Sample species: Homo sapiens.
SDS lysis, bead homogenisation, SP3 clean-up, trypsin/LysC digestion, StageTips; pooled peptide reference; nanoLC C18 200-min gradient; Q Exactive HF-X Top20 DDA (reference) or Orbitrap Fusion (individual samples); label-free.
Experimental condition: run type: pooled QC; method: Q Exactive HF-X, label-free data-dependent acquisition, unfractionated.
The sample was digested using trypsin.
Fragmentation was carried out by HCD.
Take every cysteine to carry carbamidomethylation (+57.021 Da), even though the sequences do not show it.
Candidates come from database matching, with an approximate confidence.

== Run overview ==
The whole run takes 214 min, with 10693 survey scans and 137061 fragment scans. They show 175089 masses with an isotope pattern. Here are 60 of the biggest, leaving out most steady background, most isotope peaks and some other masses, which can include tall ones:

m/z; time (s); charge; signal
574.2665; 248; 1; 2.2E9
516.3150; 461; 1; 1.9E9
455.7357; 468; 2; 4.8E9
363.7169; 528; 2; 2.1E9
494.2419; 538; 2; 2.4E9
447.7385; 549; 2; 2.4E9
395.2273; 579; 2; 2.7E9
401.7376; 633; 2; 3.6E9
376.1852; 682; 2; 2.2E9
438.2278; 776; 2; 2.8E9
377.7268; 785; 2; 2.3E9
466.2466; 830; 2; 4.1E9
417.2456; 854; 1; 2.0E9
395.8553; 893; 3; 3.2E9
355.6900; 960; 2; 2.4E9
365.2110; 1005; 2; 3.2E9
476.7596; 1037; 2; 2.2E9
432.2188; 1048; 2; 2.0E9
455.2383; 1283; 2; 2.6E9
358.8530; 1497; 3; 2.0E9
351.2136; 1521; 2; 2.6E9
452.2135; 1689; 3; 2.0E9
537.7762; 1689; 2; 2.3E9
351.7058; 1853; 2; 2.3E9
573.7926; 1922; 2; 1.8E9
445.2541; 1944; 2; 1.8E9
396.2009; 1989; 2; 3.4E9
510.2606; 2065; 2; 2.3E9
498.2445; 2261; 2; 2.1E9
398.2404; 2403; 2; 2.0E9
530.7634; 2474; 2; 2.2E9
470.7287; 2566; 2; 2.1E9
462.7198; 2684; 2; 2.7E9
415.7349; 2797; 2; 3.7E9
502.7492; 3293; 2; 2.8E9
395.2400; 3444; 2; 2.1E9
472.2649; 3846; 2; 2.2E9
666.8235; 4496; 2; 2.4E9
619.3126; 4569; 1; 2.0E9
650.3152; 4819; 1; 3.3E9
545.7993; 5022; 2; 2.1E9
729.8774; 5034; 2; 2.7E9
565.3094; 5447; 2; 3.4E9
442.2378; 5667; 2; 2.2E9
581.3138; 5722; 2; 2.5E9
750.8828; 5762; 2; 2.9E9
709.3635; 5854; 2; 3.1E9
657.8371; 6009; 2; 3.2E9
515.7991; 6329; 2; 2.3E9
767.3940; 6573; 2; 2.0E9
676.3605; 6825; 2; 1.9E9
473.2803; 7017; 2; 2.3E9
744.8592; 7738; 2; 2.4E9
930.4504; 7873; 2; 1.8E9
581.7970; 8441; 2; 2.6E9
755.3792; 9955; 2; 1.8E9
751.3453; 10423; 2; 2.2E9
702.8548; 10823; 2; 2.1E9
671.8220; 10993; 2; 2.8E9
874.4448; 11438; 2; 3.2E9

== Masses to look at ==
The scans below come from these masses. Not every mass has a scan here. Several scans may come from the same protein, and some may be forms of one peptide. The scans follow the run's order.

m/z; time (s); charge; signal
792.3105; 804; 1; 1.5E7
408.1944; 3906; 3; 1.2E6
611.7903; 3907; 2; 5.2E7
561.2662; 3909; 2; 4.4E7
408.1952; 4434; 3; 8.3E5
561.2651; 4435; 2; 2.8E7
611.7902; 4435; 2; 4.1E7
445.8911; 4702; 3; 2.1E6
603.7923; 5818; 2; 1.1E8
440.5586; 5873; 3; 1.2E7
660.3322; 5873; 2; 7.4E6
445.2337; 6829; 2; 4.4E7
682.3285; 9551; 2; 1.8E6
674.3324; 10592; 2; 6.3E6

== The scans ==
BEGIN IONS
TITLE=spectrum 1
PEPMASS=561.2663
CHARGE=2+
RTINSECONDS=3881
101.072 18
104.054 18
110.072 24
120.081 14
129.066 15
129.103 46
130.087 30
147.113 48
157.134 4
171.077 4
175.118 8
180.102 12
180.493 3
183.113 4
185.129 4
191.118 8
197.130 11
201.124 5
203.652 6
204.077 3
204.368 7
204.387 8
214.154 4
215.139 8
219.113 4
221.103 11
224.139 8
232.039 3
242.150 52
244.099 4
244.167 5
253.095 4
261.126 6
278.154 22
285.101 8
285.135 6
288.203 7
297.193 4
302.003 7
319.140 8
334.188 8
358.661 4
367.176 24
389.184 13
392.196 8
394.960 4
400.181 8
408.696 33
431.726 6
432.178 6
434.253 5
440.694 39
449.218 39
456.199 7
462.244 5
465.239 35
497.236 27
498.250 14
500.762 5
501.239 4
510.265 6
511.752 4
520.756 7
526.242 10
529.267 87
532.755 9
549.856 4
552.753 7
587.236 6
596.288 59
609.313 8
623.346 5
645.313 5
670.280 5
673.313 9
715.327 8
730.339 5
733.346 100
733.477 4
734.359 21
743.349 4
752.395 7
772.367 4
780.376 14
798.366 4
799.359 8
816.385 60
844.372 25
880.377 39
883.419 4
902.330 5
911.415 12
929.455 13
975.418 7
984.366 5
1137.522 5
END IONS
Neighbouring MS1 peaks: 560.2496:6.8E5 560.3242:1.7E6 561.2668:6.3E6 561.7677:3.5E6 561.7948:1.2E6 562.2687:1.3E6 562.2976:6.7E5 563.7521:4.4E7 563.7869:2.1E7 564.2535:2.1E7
Peptide call: GAIM(ox)HFGNMK - near certain, 99%
Source protein: Myosin-7 (MYH7, P12883) (or a close relative)
Explained peaks: 101.072: a2 | 104.054: Imm-M | 110.072: Imm-H | 120.081: Imm-F | 129.066: b2 | 129.103: y1-H2O | 130.087: y1-NH3 | 147.113: y1 | 157.134: int AI-CO | 185.129: int AI | 214.154: a3 | 224.139: b3-H2O | 242.150: b3 | 261.126: y2-NH3 | 278.154: y2 | 285.101: int M(ox)H | 285.135: int HF | 319.140: int FGN | 358.661: y6-NH3++ | 367.176: y6++ | 389.184: b4 | 392.196: y3 | 408.696: y7-CH4SO++ | 432.178: y7-NH3++ | 440.694: y7++ | 449.218: y4 | 456.199: int HFGN | 462.244: b5-CH4SO | 465.239: y8-CH4SO++ | 497.236: y8++ | 498.250: a5 | 526.242: b5 | 529.267: precursor-CH4SO++ | 532.755: y9++ | 552.753: precursor-NH3++ | 596.288: y5 | 609.313: b6-CH4SO | 673.313: b6 | 730.339: b7 | 733.346: y6 | 780.376: b8-CH4SO | 816.385: a8 | 844.372: b8 | 880.377: y7 | 911.415: b9-CH4SO | 975.418: b9

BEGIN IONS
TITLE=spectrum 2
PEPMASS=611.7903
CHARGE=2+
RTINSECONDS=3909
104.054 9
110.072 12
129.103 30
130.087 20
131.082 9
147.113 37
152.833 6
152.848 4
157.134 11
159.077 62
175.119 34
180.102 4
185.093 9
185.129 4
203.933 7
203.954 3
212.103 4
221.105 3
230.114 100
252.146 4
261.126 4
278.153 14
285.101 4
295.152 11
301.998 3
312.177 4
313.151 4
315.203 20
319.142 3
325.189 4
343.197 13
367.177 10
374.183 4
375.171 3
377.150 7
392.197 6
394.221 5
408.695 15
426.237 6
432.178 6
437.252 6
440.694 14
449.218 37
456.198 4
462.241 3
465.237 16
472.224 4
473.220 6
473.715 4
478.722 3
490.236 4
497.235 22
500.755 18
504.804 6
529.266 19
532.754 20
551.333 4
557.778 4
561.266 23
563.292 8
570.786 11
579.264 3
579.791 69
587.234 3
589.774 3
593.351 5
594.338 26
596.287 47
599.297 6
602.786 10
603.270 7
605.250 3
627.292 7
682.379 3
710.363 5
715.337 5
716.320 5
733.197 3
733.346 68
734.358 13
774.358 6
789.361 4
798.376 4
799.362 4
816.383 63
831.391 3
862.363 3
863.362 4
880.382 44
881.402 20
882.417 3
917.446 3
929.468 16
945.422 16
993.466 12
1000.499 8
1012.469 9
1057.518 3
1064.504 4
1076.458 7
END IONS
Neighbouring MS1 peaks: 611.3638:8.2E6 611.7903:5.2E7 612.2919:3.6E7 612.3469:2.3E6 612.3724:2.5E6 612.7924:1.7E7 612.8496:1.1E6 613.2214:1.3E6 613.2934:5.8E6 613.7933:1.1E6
Against scan 1, this peptide measures about 101.05 Da heavier. The two peak together, so the shorter may have broken off the longer in the ion source. The peaks in common include scan 1's y4, y5, y6, y6++, y7, y7++, y8++ and y9++. Moved by the same mass: scan 1's b2 to 230.114 (b3 here), b3 to 343.197 (b4 here), b4 to 490.236 (b5 here), b5 to 627.292 (b6 here), b6 to 774.358 (b7 here).
Peptide call: TGAIM(ox)HFGNMK - near certain, 99%
Source protein: Myosin-7 (MYH7, P12883) (or a close relative)
Explained peaks: 104.054: Imm-M | 110.072: Imm-H | 129.103: y1-H2O | 130.087: y1-NH3 | 131.082: a2 | 147.113: y1 | 157.134: int AI-CO | 159.077: b2 | 185.129: int AI | 212.103: b3-H2O | 230.114: b3 | 261.126: y2-NH3 | 278.153: y2 | 285.101: int M(ox)H | 315.203: a4 | 319.142: int FGN | 325.189: b4-H2O | 343.197: b4 | 367.177: y6++ | 374.183: y3-H2O | 375.171: y3-NH3 | 392.197: y3 | 408.695: y7-CH4SO++ | 426.237: b5-CH4SO | 432.178: y7-NH3++ | 440.694: y7++ | 449.218: y4 | 456.198: int HFGN | 462.241: a5 | 465.237: y8-CH4SO++ | 472.224: b5-H2O | 473.220: b9++ | 490.236: b5 | 497.235: y8++ | 500.755: y9-CH4SO++ | 529.266: y10-CH4SO++ | 532.754: y9++ | 561.266: y10++ | 563.292: b6-CH4SO | 579.264: y5-NH3 | 579.791: precursor-CH4SO++ | 596.287: y5 | 599.297: a6 | 602.786: precursor-H2O++ | 603.270: precursor-NH3++ | 627.292: b6 | 710.363: b7-CH4SO | 716.320: y6-NH3 | 733.346: y6 | 774.358: b7 | 816.383: y7-CH4SO | 831.391: b8 | 863.362: y7-NH3 | 880.382: y7 | 929.468: y8-CH4SO | 945.422: b9 | 993.466: y8 | 1000.499: y9-CH4SO | 1012.469: b10-CH4SO | 1064.504: y9 | 1076.458: b10

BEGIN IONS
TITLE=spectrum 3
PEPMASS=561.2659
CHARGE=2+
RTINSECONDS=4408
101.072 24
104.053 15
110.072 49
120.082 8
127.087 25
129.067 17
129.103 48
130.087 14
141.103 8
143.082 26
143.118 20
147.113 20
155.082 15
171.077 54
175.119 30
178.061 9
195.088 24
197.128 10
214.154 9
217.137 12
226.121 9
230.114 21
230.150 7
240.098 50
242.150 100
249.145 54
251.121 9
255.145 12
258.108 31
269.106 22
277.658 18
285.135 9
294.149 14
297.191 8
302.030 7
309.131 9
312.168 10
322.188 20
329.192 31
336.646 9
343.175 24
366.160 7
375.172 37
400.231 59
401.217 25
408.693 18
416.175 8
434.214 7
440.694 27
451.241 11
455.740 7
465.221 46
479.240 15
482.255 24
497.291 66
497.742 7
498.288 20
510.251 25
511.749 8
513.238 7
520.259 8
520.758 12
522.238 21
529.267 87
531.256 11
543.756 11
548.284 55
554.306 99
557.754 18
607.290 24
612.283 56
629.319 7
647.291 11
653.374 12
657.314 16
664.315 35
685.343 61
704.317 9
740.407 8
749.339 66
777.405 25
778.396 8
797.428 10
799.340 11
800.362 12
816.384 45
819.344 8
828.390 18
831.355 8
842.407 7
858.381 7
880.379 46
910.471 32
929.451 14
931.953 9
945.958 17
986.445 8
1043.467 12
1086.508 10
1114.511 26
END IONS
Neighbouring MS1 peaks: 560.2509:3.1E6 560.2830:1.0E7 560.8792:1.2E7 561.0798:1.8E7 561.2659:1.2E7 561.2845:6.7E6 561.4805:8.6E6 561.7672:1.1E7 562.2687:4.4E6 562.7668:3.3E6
Same precursor as scan 1, but 9 min later. A modification may sit on another residue here, which would move the fragments between the two sites. Recurring here: that scan's b2, b3, y1, y7 and y7++.
Peptide call: GAIMHFGNM(ox)K - near certain, 99%
Source protein: Myosin-7 (MYH7, P12883) (or a close relative)
Explained peaks: 101.072: a2 | 104.053: Imm-M | 110.072: Imm-H | 120.082: Imm-F | 129.067: b2 | 129.103: y1-H2O | 130.087: y1-NH3 | 147.113: y1 | 214.154: a3 | 230.150: y2-CH4SO | 242.150: b3 | 294.149: y2 | 343.175: y6-CH4SO++ | 375.172: y6++ | 401.217: y4-CH4SO | 408.693: y7-CH4SO++ | 416.175: int MHF | 440.694: y7++ | 465.221: y4 | 482.255: a5 | 510.251: b5 | 529.267: precursor-CH4SO++ | 548.284: y5-CH4SO | 612.283: y5 | 657.314: b6 | 685.343: y6-CH4SO | 749.339: y6 | 816.384: y7-CH4SO | 828.390: b8 | 880.379: y7

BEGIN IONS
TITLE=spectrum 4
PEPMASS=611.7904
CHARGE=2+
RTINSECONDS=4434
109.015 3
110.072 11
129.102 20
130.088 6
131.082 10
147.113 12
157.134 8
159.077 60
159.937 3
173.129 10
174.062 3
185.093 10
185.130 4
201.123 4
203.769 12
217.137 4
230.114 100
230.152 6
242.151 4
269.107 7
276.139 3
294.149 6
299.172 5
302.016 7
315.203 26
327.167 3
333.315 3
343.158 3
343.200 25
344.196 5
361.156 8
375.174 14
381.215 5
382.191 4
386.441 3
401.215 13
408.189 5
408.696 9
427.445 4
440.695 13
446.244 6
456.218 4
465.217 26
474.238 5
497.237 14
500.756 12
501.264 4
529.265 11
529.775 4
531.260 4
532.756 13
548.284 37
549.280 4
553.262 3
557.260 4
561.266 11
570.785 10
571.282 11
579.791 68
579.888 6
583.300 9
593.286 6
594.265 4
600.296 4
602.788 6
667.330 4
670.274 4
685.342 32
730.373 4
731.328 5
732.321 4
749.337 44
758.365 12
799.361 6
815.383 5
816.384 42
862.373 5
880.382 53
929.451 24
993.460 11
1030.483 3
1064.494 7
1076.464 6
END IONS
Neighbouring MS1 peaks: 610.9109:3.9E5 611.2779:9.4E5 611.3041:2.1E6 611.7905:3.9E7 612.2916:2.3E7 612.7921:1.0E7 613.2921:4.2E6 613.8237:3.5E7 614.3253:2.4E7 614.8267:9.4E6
Same precursor as scan 2, but 9 min later. A modification may sit on another residue here, which would move the fragments between the two sites. The peaks in common include that scan's y1, y7, y7++, y8, y8++, y9, y9++ and y10++.
Peptide call: TGAIMHFGNM(ox)K - near certain, 99%
Source protein: Myosin-7 (MYH7, P12883) (or a close relative)
Explained peaks: 110.072: Imm-H | 129.102: y1-H2O | 130.088: y1-NH3 | 131.082: a2 | 147.113: y1 | 157.134: int AI-CO | 159.077: b2 | 185.130: int AI | 230.114: b3 | 230.152: y2-CH4SO | 242.151: int GAI | 269.107: int MH | 276.139: y2-H2O | 294.149: y2 | 315.203: a4 | 343.200: b4 | 344.196: y3-CH4SO | 375.174: y6++ | 382.191: int IMH | 401.215: y4-CH4SO | 408.189: y3 | 408.696: y7-CH4SO++ | 440.695: y7++ | 446.244: a5 | 456.218: b9-H2O++ | 465.217: y4 | 474.238: b5 | 497.237: y8++ | 500.756: y9-CH4SO++ | 529.265: y10-CH4SO++ | 532.756: y9++ | 548.284: y5-CH4SO | 561.266: y10++ | 579.791: precursor-CH4SO++ | 593.286: b6-H2O | 602.788: precursor-H2O++ | 685.342: y6-CH4SO | 730.373: a7 | 732.321: y6-NH3 | 749.337: y6 | 758.365: b7 | 815.383: b8 | 816.384: y7-CH4SO | 880.382: y7 | 993.460: y8 | 1064.494: y9 | 1076.464: b10

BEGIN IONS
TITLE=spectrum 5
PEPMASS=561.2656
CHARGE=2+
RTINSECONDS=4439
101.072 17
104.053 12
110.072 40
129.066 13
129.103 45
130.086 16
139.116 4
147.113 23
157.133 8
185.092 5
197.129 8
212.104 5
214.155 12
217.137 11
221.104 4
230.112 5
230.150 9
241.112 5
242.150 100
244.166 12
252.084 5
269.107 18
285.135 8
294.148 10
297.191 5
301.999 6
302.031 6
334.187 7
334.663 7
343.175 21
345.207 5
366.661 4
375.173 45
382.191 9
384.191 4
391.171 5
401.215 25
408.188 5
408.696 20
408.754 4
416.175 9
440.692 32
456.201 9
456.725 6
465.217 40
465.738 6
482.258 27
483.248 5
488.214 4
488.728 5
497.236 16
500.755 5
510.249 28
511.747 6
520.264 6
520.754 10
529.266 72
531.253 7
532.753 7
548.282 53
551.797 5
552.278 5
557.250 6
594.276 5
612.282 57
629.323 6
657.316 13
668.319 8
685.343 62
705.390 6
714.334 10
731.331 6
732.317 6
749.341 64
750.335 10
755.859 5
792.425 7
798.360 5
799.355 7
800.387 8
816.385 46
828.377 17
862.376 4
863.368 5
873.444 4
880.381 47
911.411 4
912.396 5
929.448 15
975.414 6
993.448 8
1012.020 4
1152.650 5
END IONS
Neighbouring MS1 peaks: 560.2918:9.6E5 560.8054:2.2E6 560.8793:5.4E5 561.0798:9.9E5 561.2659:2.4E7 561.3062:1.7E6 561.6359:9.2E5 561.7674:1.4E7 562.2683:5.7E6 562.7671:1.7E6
The same precursor as scan 3. The peaks in common include scan 3's y1, y2, y4, y5, y6, y6++, y7 and y7++.
Peptide call: GAIMHFGNM(ox)K - near certain, 99%
Source protein: Myosin-7 (MYH7, P12883) (or a close relative)
Explained peaks: 101.072: a2 | 104.053: Imm-M | 110.072: Imm-H | 129.066: b2 | 129.103: y1-H2O | 130.086: y1-NH3 | 147.113: y1 | 214.155: a3 | 230.150: y2-CH4SO | 241.112: int MH-CO | 242.150: b3 | 269.107: int MH | 285.135: int HF | 294.148: y2 | 343.175: y6-CH4SO++ | 366.661: y6-NH3++ | 375.173: y6++ | 382.191: int IMH | 391.171: y3-NH3 | 401.215: y4-CH4SO | 408.188: y3 | 408.696: y7-CH4SO++ | 416.175: int MHF | 440.692: y7++ | 456.201: int HFGN | 465.217: y4 | 488.214: b9++ | 488.728: y8-NH3++ | 497.236: y8++ | 500.755: y9-CH4SO++ | 510.249: b5 | 529.266: precursor-CH4SO++ | 532.753: y9++ | 548.282: y5-CH4SO | 612.282: y5 | 629.323: a6 | 657.316: b6 | 685.343: y6-CH4SO | 714.334: b7 | 732.317: y6-NH3 | 749.341: y6 | 800.387: a8 | 816.385: y7-CH4SO | 828.377: b8 | 880.381: y7 | 975.414: b9 | 993.448: y8

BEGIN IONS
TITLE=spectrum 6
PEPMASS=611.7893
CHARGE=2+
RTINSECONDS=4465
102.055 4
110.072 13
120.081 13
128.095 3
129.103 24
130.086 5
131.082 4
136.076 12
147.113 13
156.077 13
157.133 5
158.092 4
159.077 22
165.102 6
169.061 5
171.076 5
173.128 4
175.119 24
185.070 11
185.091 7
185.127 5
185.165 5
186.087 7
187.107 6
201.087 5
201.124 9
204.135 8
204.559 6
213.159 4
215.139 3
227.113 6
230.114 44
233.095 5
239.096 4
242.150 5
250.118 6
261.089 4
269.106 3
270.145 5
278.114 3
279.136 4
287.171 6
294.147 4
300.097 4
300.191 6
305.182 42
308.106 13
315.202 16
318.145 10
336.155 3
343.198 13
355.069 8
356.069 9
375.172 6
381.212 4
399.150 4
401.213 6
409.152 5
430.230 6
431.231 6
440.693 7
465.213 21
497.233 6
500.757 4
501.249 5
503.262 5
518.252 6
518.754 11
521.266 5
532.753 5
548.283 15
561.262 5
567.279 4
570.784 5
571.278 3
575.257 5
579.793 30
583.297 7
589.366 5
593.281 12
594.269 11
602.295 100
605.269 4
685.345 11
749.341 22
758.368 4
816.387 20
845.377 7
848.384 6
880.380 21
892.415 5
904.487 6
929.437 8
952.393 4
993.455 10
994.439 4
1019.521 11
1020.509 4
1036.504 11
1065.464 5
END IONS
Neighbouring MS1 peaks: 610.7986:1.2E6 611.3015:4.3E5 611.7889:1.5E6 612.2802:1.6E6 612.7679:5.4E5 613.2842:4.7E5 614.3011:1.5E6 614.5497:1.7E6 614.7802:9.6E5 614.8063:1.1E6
Same precursor as scan 2, but 9 min later. A modification may sit on another residue here, which would move the fragments between the two sites. The peaks in common include scan 2's b4, y1, y7, y7++, y8, y8++, y9++ and y10++.
Peptide call: TGAIMHFGNM(ox)K - near certain, 99%
Source protein: Myosin-7 (MYH7, P12883) (or a close relative)
Explained peaks: 110.072: Imm-H | 120.081: Imm-F | 129.103: y1-H2O | 130.086: y1-NH3 | 131.082: a2 | 147.113: y1 | 159.077: b2 | 230.114: b3 | 242.150: int GAI | 294.147: y2 | 315.202: a4 | 343.198: b4 | 375.172: y6++ | 401.213: y4-CH4SO | 440.693: y7++ | 465.213: y4 | 497.233: y8++ | 500.757: y9-CH4SO++ | 532.753: y9++ | 548.283: y5-CH4SO | 561.262: y10++ | 579.793: precursor-CH4SO++ | 593.281: b6-H2O | 685.345: y6-CH4SO | 749.341: y6 | 758.368: b7 | 816.387: y7-CH4SO | 880.380: y7 | 929.437: b9 | 993.455: y8

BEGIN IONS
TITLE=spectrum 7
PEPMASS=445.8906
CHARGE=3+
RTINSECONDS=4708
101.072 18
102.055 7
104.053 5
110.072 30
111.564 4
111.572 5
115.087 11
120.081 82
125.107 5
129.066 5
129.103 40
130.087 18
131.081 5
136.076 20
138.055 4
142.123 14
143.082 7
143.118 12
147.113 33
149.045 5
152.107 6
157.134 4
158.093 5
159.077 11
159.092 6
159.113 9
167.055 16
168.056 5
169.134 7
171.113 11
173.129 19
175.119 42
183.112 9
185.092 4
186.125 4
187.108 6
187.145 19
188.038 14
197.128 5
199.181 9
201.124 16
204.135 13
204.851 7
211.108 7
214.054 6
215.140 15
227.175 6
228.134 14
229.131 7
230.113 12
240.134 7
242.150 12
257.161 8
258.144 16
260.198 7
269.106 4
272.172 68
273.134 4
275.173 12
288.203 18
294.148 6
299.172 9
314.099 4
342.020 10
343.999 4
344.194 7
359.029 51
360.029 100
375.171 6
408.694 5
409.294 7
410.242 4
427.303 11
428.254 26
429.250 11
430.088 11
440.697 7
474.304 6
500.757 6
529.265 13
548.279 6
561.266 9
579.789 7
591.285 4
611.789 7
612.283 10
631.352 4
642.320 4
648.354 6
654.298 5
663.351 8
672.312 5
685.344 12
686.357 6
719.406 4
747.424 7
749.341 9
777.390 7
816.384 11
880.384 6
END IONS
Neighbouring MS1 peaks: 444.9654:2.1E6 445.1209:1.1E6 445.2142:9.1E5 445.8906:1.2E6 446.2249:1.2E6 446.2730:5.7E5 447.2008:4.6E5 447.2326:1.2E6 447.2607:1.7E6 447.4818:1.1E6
Peptide call: no reliable match

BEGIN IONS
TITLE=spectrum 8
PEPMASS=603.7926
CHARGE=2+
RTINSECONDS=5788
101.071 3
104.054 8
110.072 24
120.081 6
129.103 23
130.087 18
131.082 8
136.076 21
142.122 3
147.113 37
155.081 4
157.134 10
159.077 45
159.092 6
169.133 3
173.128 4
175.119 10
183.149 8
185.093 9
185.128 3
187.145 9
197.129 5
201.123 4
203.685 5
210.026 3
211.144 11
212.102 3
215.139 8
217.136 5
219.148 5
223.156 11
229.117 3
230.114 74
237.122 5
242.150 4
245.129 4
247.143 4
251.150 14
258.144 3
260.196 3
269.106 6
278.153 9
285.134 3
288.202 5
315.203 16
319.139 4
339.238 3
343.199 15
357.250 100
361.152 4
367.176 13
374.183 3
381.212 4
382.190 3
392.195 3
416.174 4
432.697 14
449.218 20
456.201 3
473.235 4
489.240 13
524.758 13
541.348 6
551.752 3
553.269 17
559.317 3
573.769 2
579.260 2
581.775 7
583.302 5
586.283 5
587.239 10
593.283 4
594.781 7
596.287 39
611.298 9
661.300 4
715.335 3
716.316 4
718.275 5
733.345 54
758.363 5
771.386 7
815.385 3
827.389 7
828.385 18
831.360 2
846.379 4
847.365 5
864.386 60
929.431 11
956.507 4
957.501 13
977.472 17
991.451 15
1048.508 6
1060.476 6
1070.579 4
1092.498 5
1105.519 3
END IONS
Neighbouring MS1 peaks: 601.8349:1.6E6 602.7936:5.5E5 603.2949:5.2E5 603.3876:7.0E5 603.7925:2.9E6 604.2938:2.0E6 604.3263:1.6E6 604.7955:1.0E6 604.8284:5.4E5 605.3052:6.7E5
Compared with scan 6, the neutral mass is about 15.99 Da lighter. The peaks in common include that scan's b2, b3, b4, b7, b9 and y1. Moved by the same mass, divided by the ion's charge: that scan's y2 to 278.153, y4 to 449.218, y6 to 733.345, y6++ to 367.176, y7 to 864.386.
Peptide call: TGAIMHFGNMK - near certain, 99%
Source protein: Myosin-7 (MYH7, P12883) (or a close relative)
Explained peaks: 104.054: Imm-M | 110.072: Imm-H | 120.081: Imm-F | 129.103: y1-H2O | 130.087: y1-NH3 | 131.082: a2 | 147.113: y1 | 157.134: int AI-CO | 159.077: b2 | 185.128: int AI | 212.102: b3-H2O | 230.114: b3 | 242.150: int GAI | 269.106: int MH | 278.153: y2 | 285.134: int HF | 315.203: a4 | 319.139: int FGN | 343.199: b4 | 367.176: y6++ | 374.183: y3-H2O | 382.190: int IMH | 392.195: y3 | 416.174: int MHF | 432.697: y7++ | 449.218: y4 | 456.201: int HFGN | 489.240: y8++ | 524.758: y9++ | 553.269: y10++ | 579.260: y5-NH3 | 583.302: a6 | 593.283: b6-H2O | 596.287: y5 | 611.298: b6 | 716.316: y6-NH3 | 733.345: y6 | 758.363: b7 | 815.385: b8 | 847.365: y7-NH3 | 864.386: y7 | 929.431: b9 | 977.472: y8 | 1048.508: y9 | 1060.476: b10 | 1105.519: y10

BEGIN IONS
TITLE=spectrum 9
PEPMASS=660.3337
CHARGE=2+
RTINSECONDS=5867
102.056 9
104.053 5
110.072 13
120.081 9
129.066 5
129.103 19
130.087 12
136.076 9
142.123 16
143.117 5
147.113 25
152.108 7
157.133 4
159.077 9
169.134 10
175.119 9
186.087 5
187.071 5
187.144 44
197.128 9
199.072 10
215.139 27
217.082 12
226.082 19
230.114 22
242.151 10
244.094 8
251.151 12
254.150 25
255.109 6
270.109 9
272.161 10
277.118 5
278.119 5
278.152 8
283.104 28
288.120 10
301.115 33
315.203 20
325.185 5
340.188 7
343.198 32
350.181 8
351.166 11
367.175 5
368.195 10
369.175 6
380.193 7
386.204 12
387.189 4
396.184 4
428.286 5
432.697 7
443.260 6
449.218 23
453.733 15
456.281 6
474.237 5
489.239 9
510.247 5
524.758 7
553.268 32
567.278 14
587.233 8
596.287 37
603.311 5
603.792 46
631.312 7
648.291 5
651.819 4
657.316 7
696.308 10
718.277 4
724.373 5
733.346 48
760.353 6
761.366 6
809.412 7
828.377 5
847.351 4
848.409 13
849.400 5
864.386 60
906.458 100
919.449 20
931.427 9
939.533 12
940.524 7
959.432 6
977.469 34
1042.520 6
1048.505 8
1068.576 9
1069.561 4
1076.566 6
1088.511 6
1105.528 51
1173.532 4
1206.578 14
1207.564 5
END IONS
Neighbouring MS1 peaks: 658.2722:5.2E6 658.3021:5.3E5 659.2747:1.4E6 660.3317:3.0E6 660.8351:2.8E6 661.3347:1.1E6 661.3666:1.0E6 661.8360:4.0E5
Compared with scan 8, this peptide measures about 113.08 Da heavier. Recurring here: that scan's y7, y7++, y8, y8++, y9, y9++, y10 and y10++. Shifted by that mass: that scan's b2 to 272.161 (b3 here), b3 to 343.198 (b4 here), b4 to 456.281 (b5 here), b9 to 1042.520 (b10 here).
Peptide call: LTGAIMHFGNMK - near certain, 99%
Source protein: Myosin-7 (MYH7, P12883) (or a close relative)
Explained peaks: 104.053: Imm-M | 110.072: Imm-H | 120.081: Imm-F | 129.066: int GA | 129.103: y1-H2O | 130.087: y1-NH3 | 147.113: y1 | 159.077: int TG | 187.144: a2 | 197.128: b2-H2O | 215.139: b2 | 230.114: int TGA | 242.151: int GAI | 254.150: b3-H2O | 272.161: b3 | 278.152: y2 | 315.203: a4 | 325.185: b4-H2O | 343.198: b4 | 367.175: y6++ | 428.286: a5 | 432.697: y7++ | 449.218: y4 | 456.281: b5 | 489.239: y8++ | 524.758: y9++ | 553.268: y10++ | 596.287: y5 | 603.792: y11++ | 651.819: precursor-NH3++ | 733.346: y6 | 864.386: y7 | 977.469: y8 | 1042.520: b10 | 1048.505: y9 | 1088.511: y10-NH3 | 1105.528: y10 | 1206.578: y11

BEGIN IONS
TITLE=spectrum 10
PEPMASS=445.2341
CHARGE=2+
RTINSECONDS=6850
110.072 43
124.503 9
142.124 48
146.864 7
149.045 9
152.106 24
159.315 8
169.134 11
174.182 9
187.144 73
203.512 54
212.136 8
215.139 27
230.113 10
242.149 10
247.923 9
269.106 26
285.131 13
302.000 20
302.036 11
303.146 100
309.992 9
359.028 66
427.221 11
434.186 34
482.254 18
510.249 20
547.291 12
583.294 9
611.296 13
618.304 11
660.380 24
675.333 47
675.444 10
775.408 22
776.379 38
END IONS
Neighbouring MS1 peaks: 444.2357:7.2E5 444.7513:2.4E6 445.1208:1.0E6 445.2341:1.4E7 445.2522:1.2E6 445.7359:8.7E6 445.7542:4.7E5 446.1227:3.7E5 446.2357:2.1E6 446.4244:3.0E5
Against scan 9, the neutral mass is about 430.20 Da lighter. The peaks in common include that scan's b2. Shifted by that mass: scan 9's y6 to 303.146 (y2 here), y7 to 434.186 (y3 here), y9 to 618.304 (y5 here), y10 to 675.333 (y6 here), y11 to 776.379 (y7 here).
Peptide call: LTGAIMHF - near certain, 99%
Source protein: Myosin-7 (MYH7, P12883) (or a close relative)
Explained peaks: 110.072: Imm-H | 187.144: a2 | 215.139: b2 | 230.113: int TGA | 242.149: int GAI | 269.106: int MH | 303.146: y2 | 434.186: y3 | 618.304: y5 | 675.333: y6 | 776.379: y7

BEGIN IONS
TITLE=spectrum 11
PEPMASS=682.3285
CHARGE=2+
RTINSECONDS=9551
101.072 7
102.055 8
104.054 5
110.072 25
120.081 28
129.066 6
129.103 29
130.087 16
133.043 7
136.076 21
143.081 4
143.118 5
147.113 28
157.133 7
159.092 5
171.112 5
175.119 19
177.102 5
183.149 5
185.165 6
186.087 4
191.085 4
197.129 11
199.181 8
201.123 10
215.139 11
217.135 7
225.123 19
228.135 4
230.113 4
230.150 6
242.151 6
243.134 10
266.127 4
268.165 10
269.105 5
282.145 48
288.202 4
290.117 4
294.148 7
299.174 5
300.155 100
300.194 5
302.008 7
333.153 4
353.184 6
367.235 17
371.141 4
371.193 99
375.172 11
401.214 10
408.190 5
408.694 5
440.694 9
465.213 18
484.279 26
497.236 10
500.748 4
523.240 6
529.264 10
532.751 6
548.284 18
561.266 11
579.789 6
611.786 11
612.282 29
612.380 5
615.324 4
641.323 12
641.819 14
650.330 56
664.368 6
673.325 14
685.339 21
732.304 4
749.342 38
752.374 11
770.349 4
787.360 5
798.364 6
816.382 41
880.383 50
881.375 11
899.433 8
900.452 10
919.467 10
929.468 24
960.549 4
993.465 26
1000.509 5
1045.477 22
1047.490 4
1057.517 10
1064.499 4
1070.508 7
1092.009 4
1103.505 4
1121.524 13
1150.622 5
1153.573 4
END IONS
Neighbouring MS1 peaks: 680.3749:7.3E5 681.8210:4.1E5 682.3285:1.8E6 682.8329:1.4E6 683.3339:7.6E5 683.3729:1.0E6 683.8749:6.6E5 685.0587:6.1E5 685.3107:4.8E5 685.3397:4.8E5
Against scan 4, this peptide measures about 141.08 Da heavier. Recurring here: that scan's y6++, y7, y7++, y8, y8++, y9, y9++ and y10++. Moved by the same mass: that scan's b2 to 300.155 (b3 here), b3 to 371.193 (b4 here), b4 to 484.279 (b5 here), b5 to 615.324 (b6 here).
Peptide call: (fo)-LTGAIMHFGNM(ox)K - very likely, 90%
Source protein: Myosin-7 (MYH7, P12883) (or a close relative)
Explained peaks: 101.072: int GA-CO | 104.054: Imm-M | 110.072: Imm-H | 120.081: Imm-F | 129.066: int GA | 129.103: y1-H2O | 130.087: y1-NH3 | 147.113: y1 | 215.139: a2 | 225.123: b2-H2O | 230.113: int TGA | 230.150: y2-CH4SO | 242.151: int GAI | 243.134: b2 | 269.105: int MH | 282.145: b3-H2O | 294.148: y2 | 300.155: b3 | 353.184: b4-H2O | 371.193: b4 | 375.172: y6++ | 401.214: y4-CH4SO | 408.190: y3 | 408.694: y7-CH4SO++ | 440.694: y7++ | 465.213: y4 | 484.279: b5 | 497.236: y8++ | 529.264: y10-CH4SO++ | 532.751: y9++ | 548.284: y5-CH4SO | 561.266: y10++ | 579.789: y11-CH4SO++ | 611.786: y11++ | 612.282: y5 | 615.324: b6 | 650.330: precursor-CH4SO++ | 673.325: precursor-H2O++ | 685.339: y6-CH4SO | 749.342: y6 | 752.374: b7 | 816.382: y7-CH4SO | 880.383: y7 | 929.468: y8-CH4SO | 993.465: y8 | 1000.509: y9-CH4SO | 1064.499: y9 | 1070.508: b10 | 1121.524: y10

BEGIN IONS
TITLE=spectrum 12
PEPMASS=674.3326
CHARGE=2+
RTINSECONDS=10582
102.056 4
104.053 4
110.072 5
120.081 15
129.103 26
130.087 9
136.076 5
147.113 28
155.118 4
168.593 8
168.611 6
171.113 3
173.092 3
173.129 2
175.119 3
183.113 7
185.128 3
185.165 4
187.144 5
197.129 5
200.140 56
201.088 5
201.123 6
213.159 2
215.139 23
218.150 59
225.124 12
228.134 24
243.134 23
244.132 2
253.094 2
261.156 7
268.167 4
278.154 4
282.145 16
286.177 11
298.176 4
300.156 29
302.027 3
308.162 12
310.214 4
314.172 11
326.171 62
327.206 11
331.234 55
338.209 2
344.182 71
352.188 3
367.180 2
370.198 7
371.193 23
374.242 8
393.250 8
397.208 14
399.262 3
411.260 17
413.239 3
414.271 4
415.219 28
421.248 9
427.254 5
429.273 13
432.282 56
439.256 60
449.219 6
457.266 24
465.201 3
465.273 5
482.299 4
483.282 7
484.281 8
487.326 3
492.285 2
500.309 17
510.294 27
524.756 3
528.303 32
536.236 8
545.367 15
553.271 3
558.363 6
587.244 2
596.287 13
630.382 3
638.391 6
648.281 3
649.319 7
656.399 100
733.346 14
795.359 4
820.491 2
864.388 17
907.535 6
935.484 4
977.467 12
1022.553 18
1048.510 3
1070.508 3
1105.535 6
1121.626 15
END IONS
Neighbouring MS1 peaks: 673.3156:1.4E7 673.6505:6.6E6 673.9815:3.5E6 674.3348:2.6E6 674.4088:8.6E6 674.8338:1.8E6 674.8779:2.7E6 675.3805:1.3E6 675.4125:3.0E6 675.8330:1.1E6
Compared with scan 11, this peptide measures about 15.99 Da lighter. The peaks in common include that scan's b2, b3, b4, b5, b10 and y1. Shifted by that mass, divided by the ion's charge: that scan's y2 to 278.154, y4 to 449.219, y5 to 596.287, y6 to 733.346, y6++ to 367.180.
Peptide call: (fo)-LTGAIMHFGNMK - toss-up, 60%; alternatively LT(fo)GAIMHFGNMK - long shot, 25%
Source protein: Myosin-7 (MYH7, P12883) (or a close relative)
Explained peaks (best match): 104.053: Imm-M | 110.072: Imm-H | 120.081: Imm-F | 129.103: y1-H2O | 130.087: y1-NH3 | 147.113: y1 | 215.139: a2 | 225.124: b2-H2O | 243.134: b2 | 278.154: y2 | 282.145: b3-H2O | 300.156: b3 | 367.180: y6++ | 371.193: b4 | 449.219: y4 | 484.281: b5 | 524.756: y9++ | 553.271: y10++ | 596.287: y5 | 733.346: y6 | 864.388: y7 | 977.467: y8 | 1048.510: y9 | 1070.508: b10 | 1105.535: y10

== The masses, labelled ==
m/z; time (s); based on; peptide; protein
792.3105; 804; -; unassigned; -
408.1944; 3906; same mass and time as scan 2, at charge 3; TGAIM(ox)HFGNMK; MYH7 (or a close relative)
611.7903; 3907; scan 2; TGAIM(ox)HFGNMK; MYH7 (or a close relative)
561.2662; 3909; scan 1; GAIM(ox)HFGNMK; MYH7 (or a close relative)
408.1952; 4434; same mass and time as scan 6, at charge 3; TGAIMHFGNM(ox)K; MYH7 (or a close relative)
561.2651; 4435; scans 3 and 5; GAIMHFGNM(ox)K; MYH7 (or a close relative)
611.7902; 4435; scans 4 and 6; TGAIMHFGNM(ox)K; MYH7 (or a close relative)
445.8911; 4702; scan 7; unassigned; -
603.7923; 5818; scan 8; TGAIMHFGNMK; MYH7 (or a close relative)
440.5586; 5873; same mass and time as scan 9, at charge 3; LTGAIMHFGNMK; MYH7 (or a close relative)
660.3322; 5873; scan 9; LTGAIMHFGNMK; MYH7 (or a close relative)
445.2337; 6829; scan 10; LTGAIMHF; MYH7 (or a close relative)
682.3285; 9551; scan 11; (fo)-LTGAIMHFGNM(ox)K; MYH7 (or a close relative)
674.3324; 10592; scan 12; (fo)-LTGAIMHFGNMK (site uncertain); MYH7 (or a close relative)

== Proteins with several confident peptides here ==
- Scans 1, 2, 3, 4, 5, 6, 8, 9, 10, 11 and 12: 4 peptides of Myosin-7 (MYH7, P12883). These scans cover residues 352-363 of its 1935 residues. Each could also come from a close relative.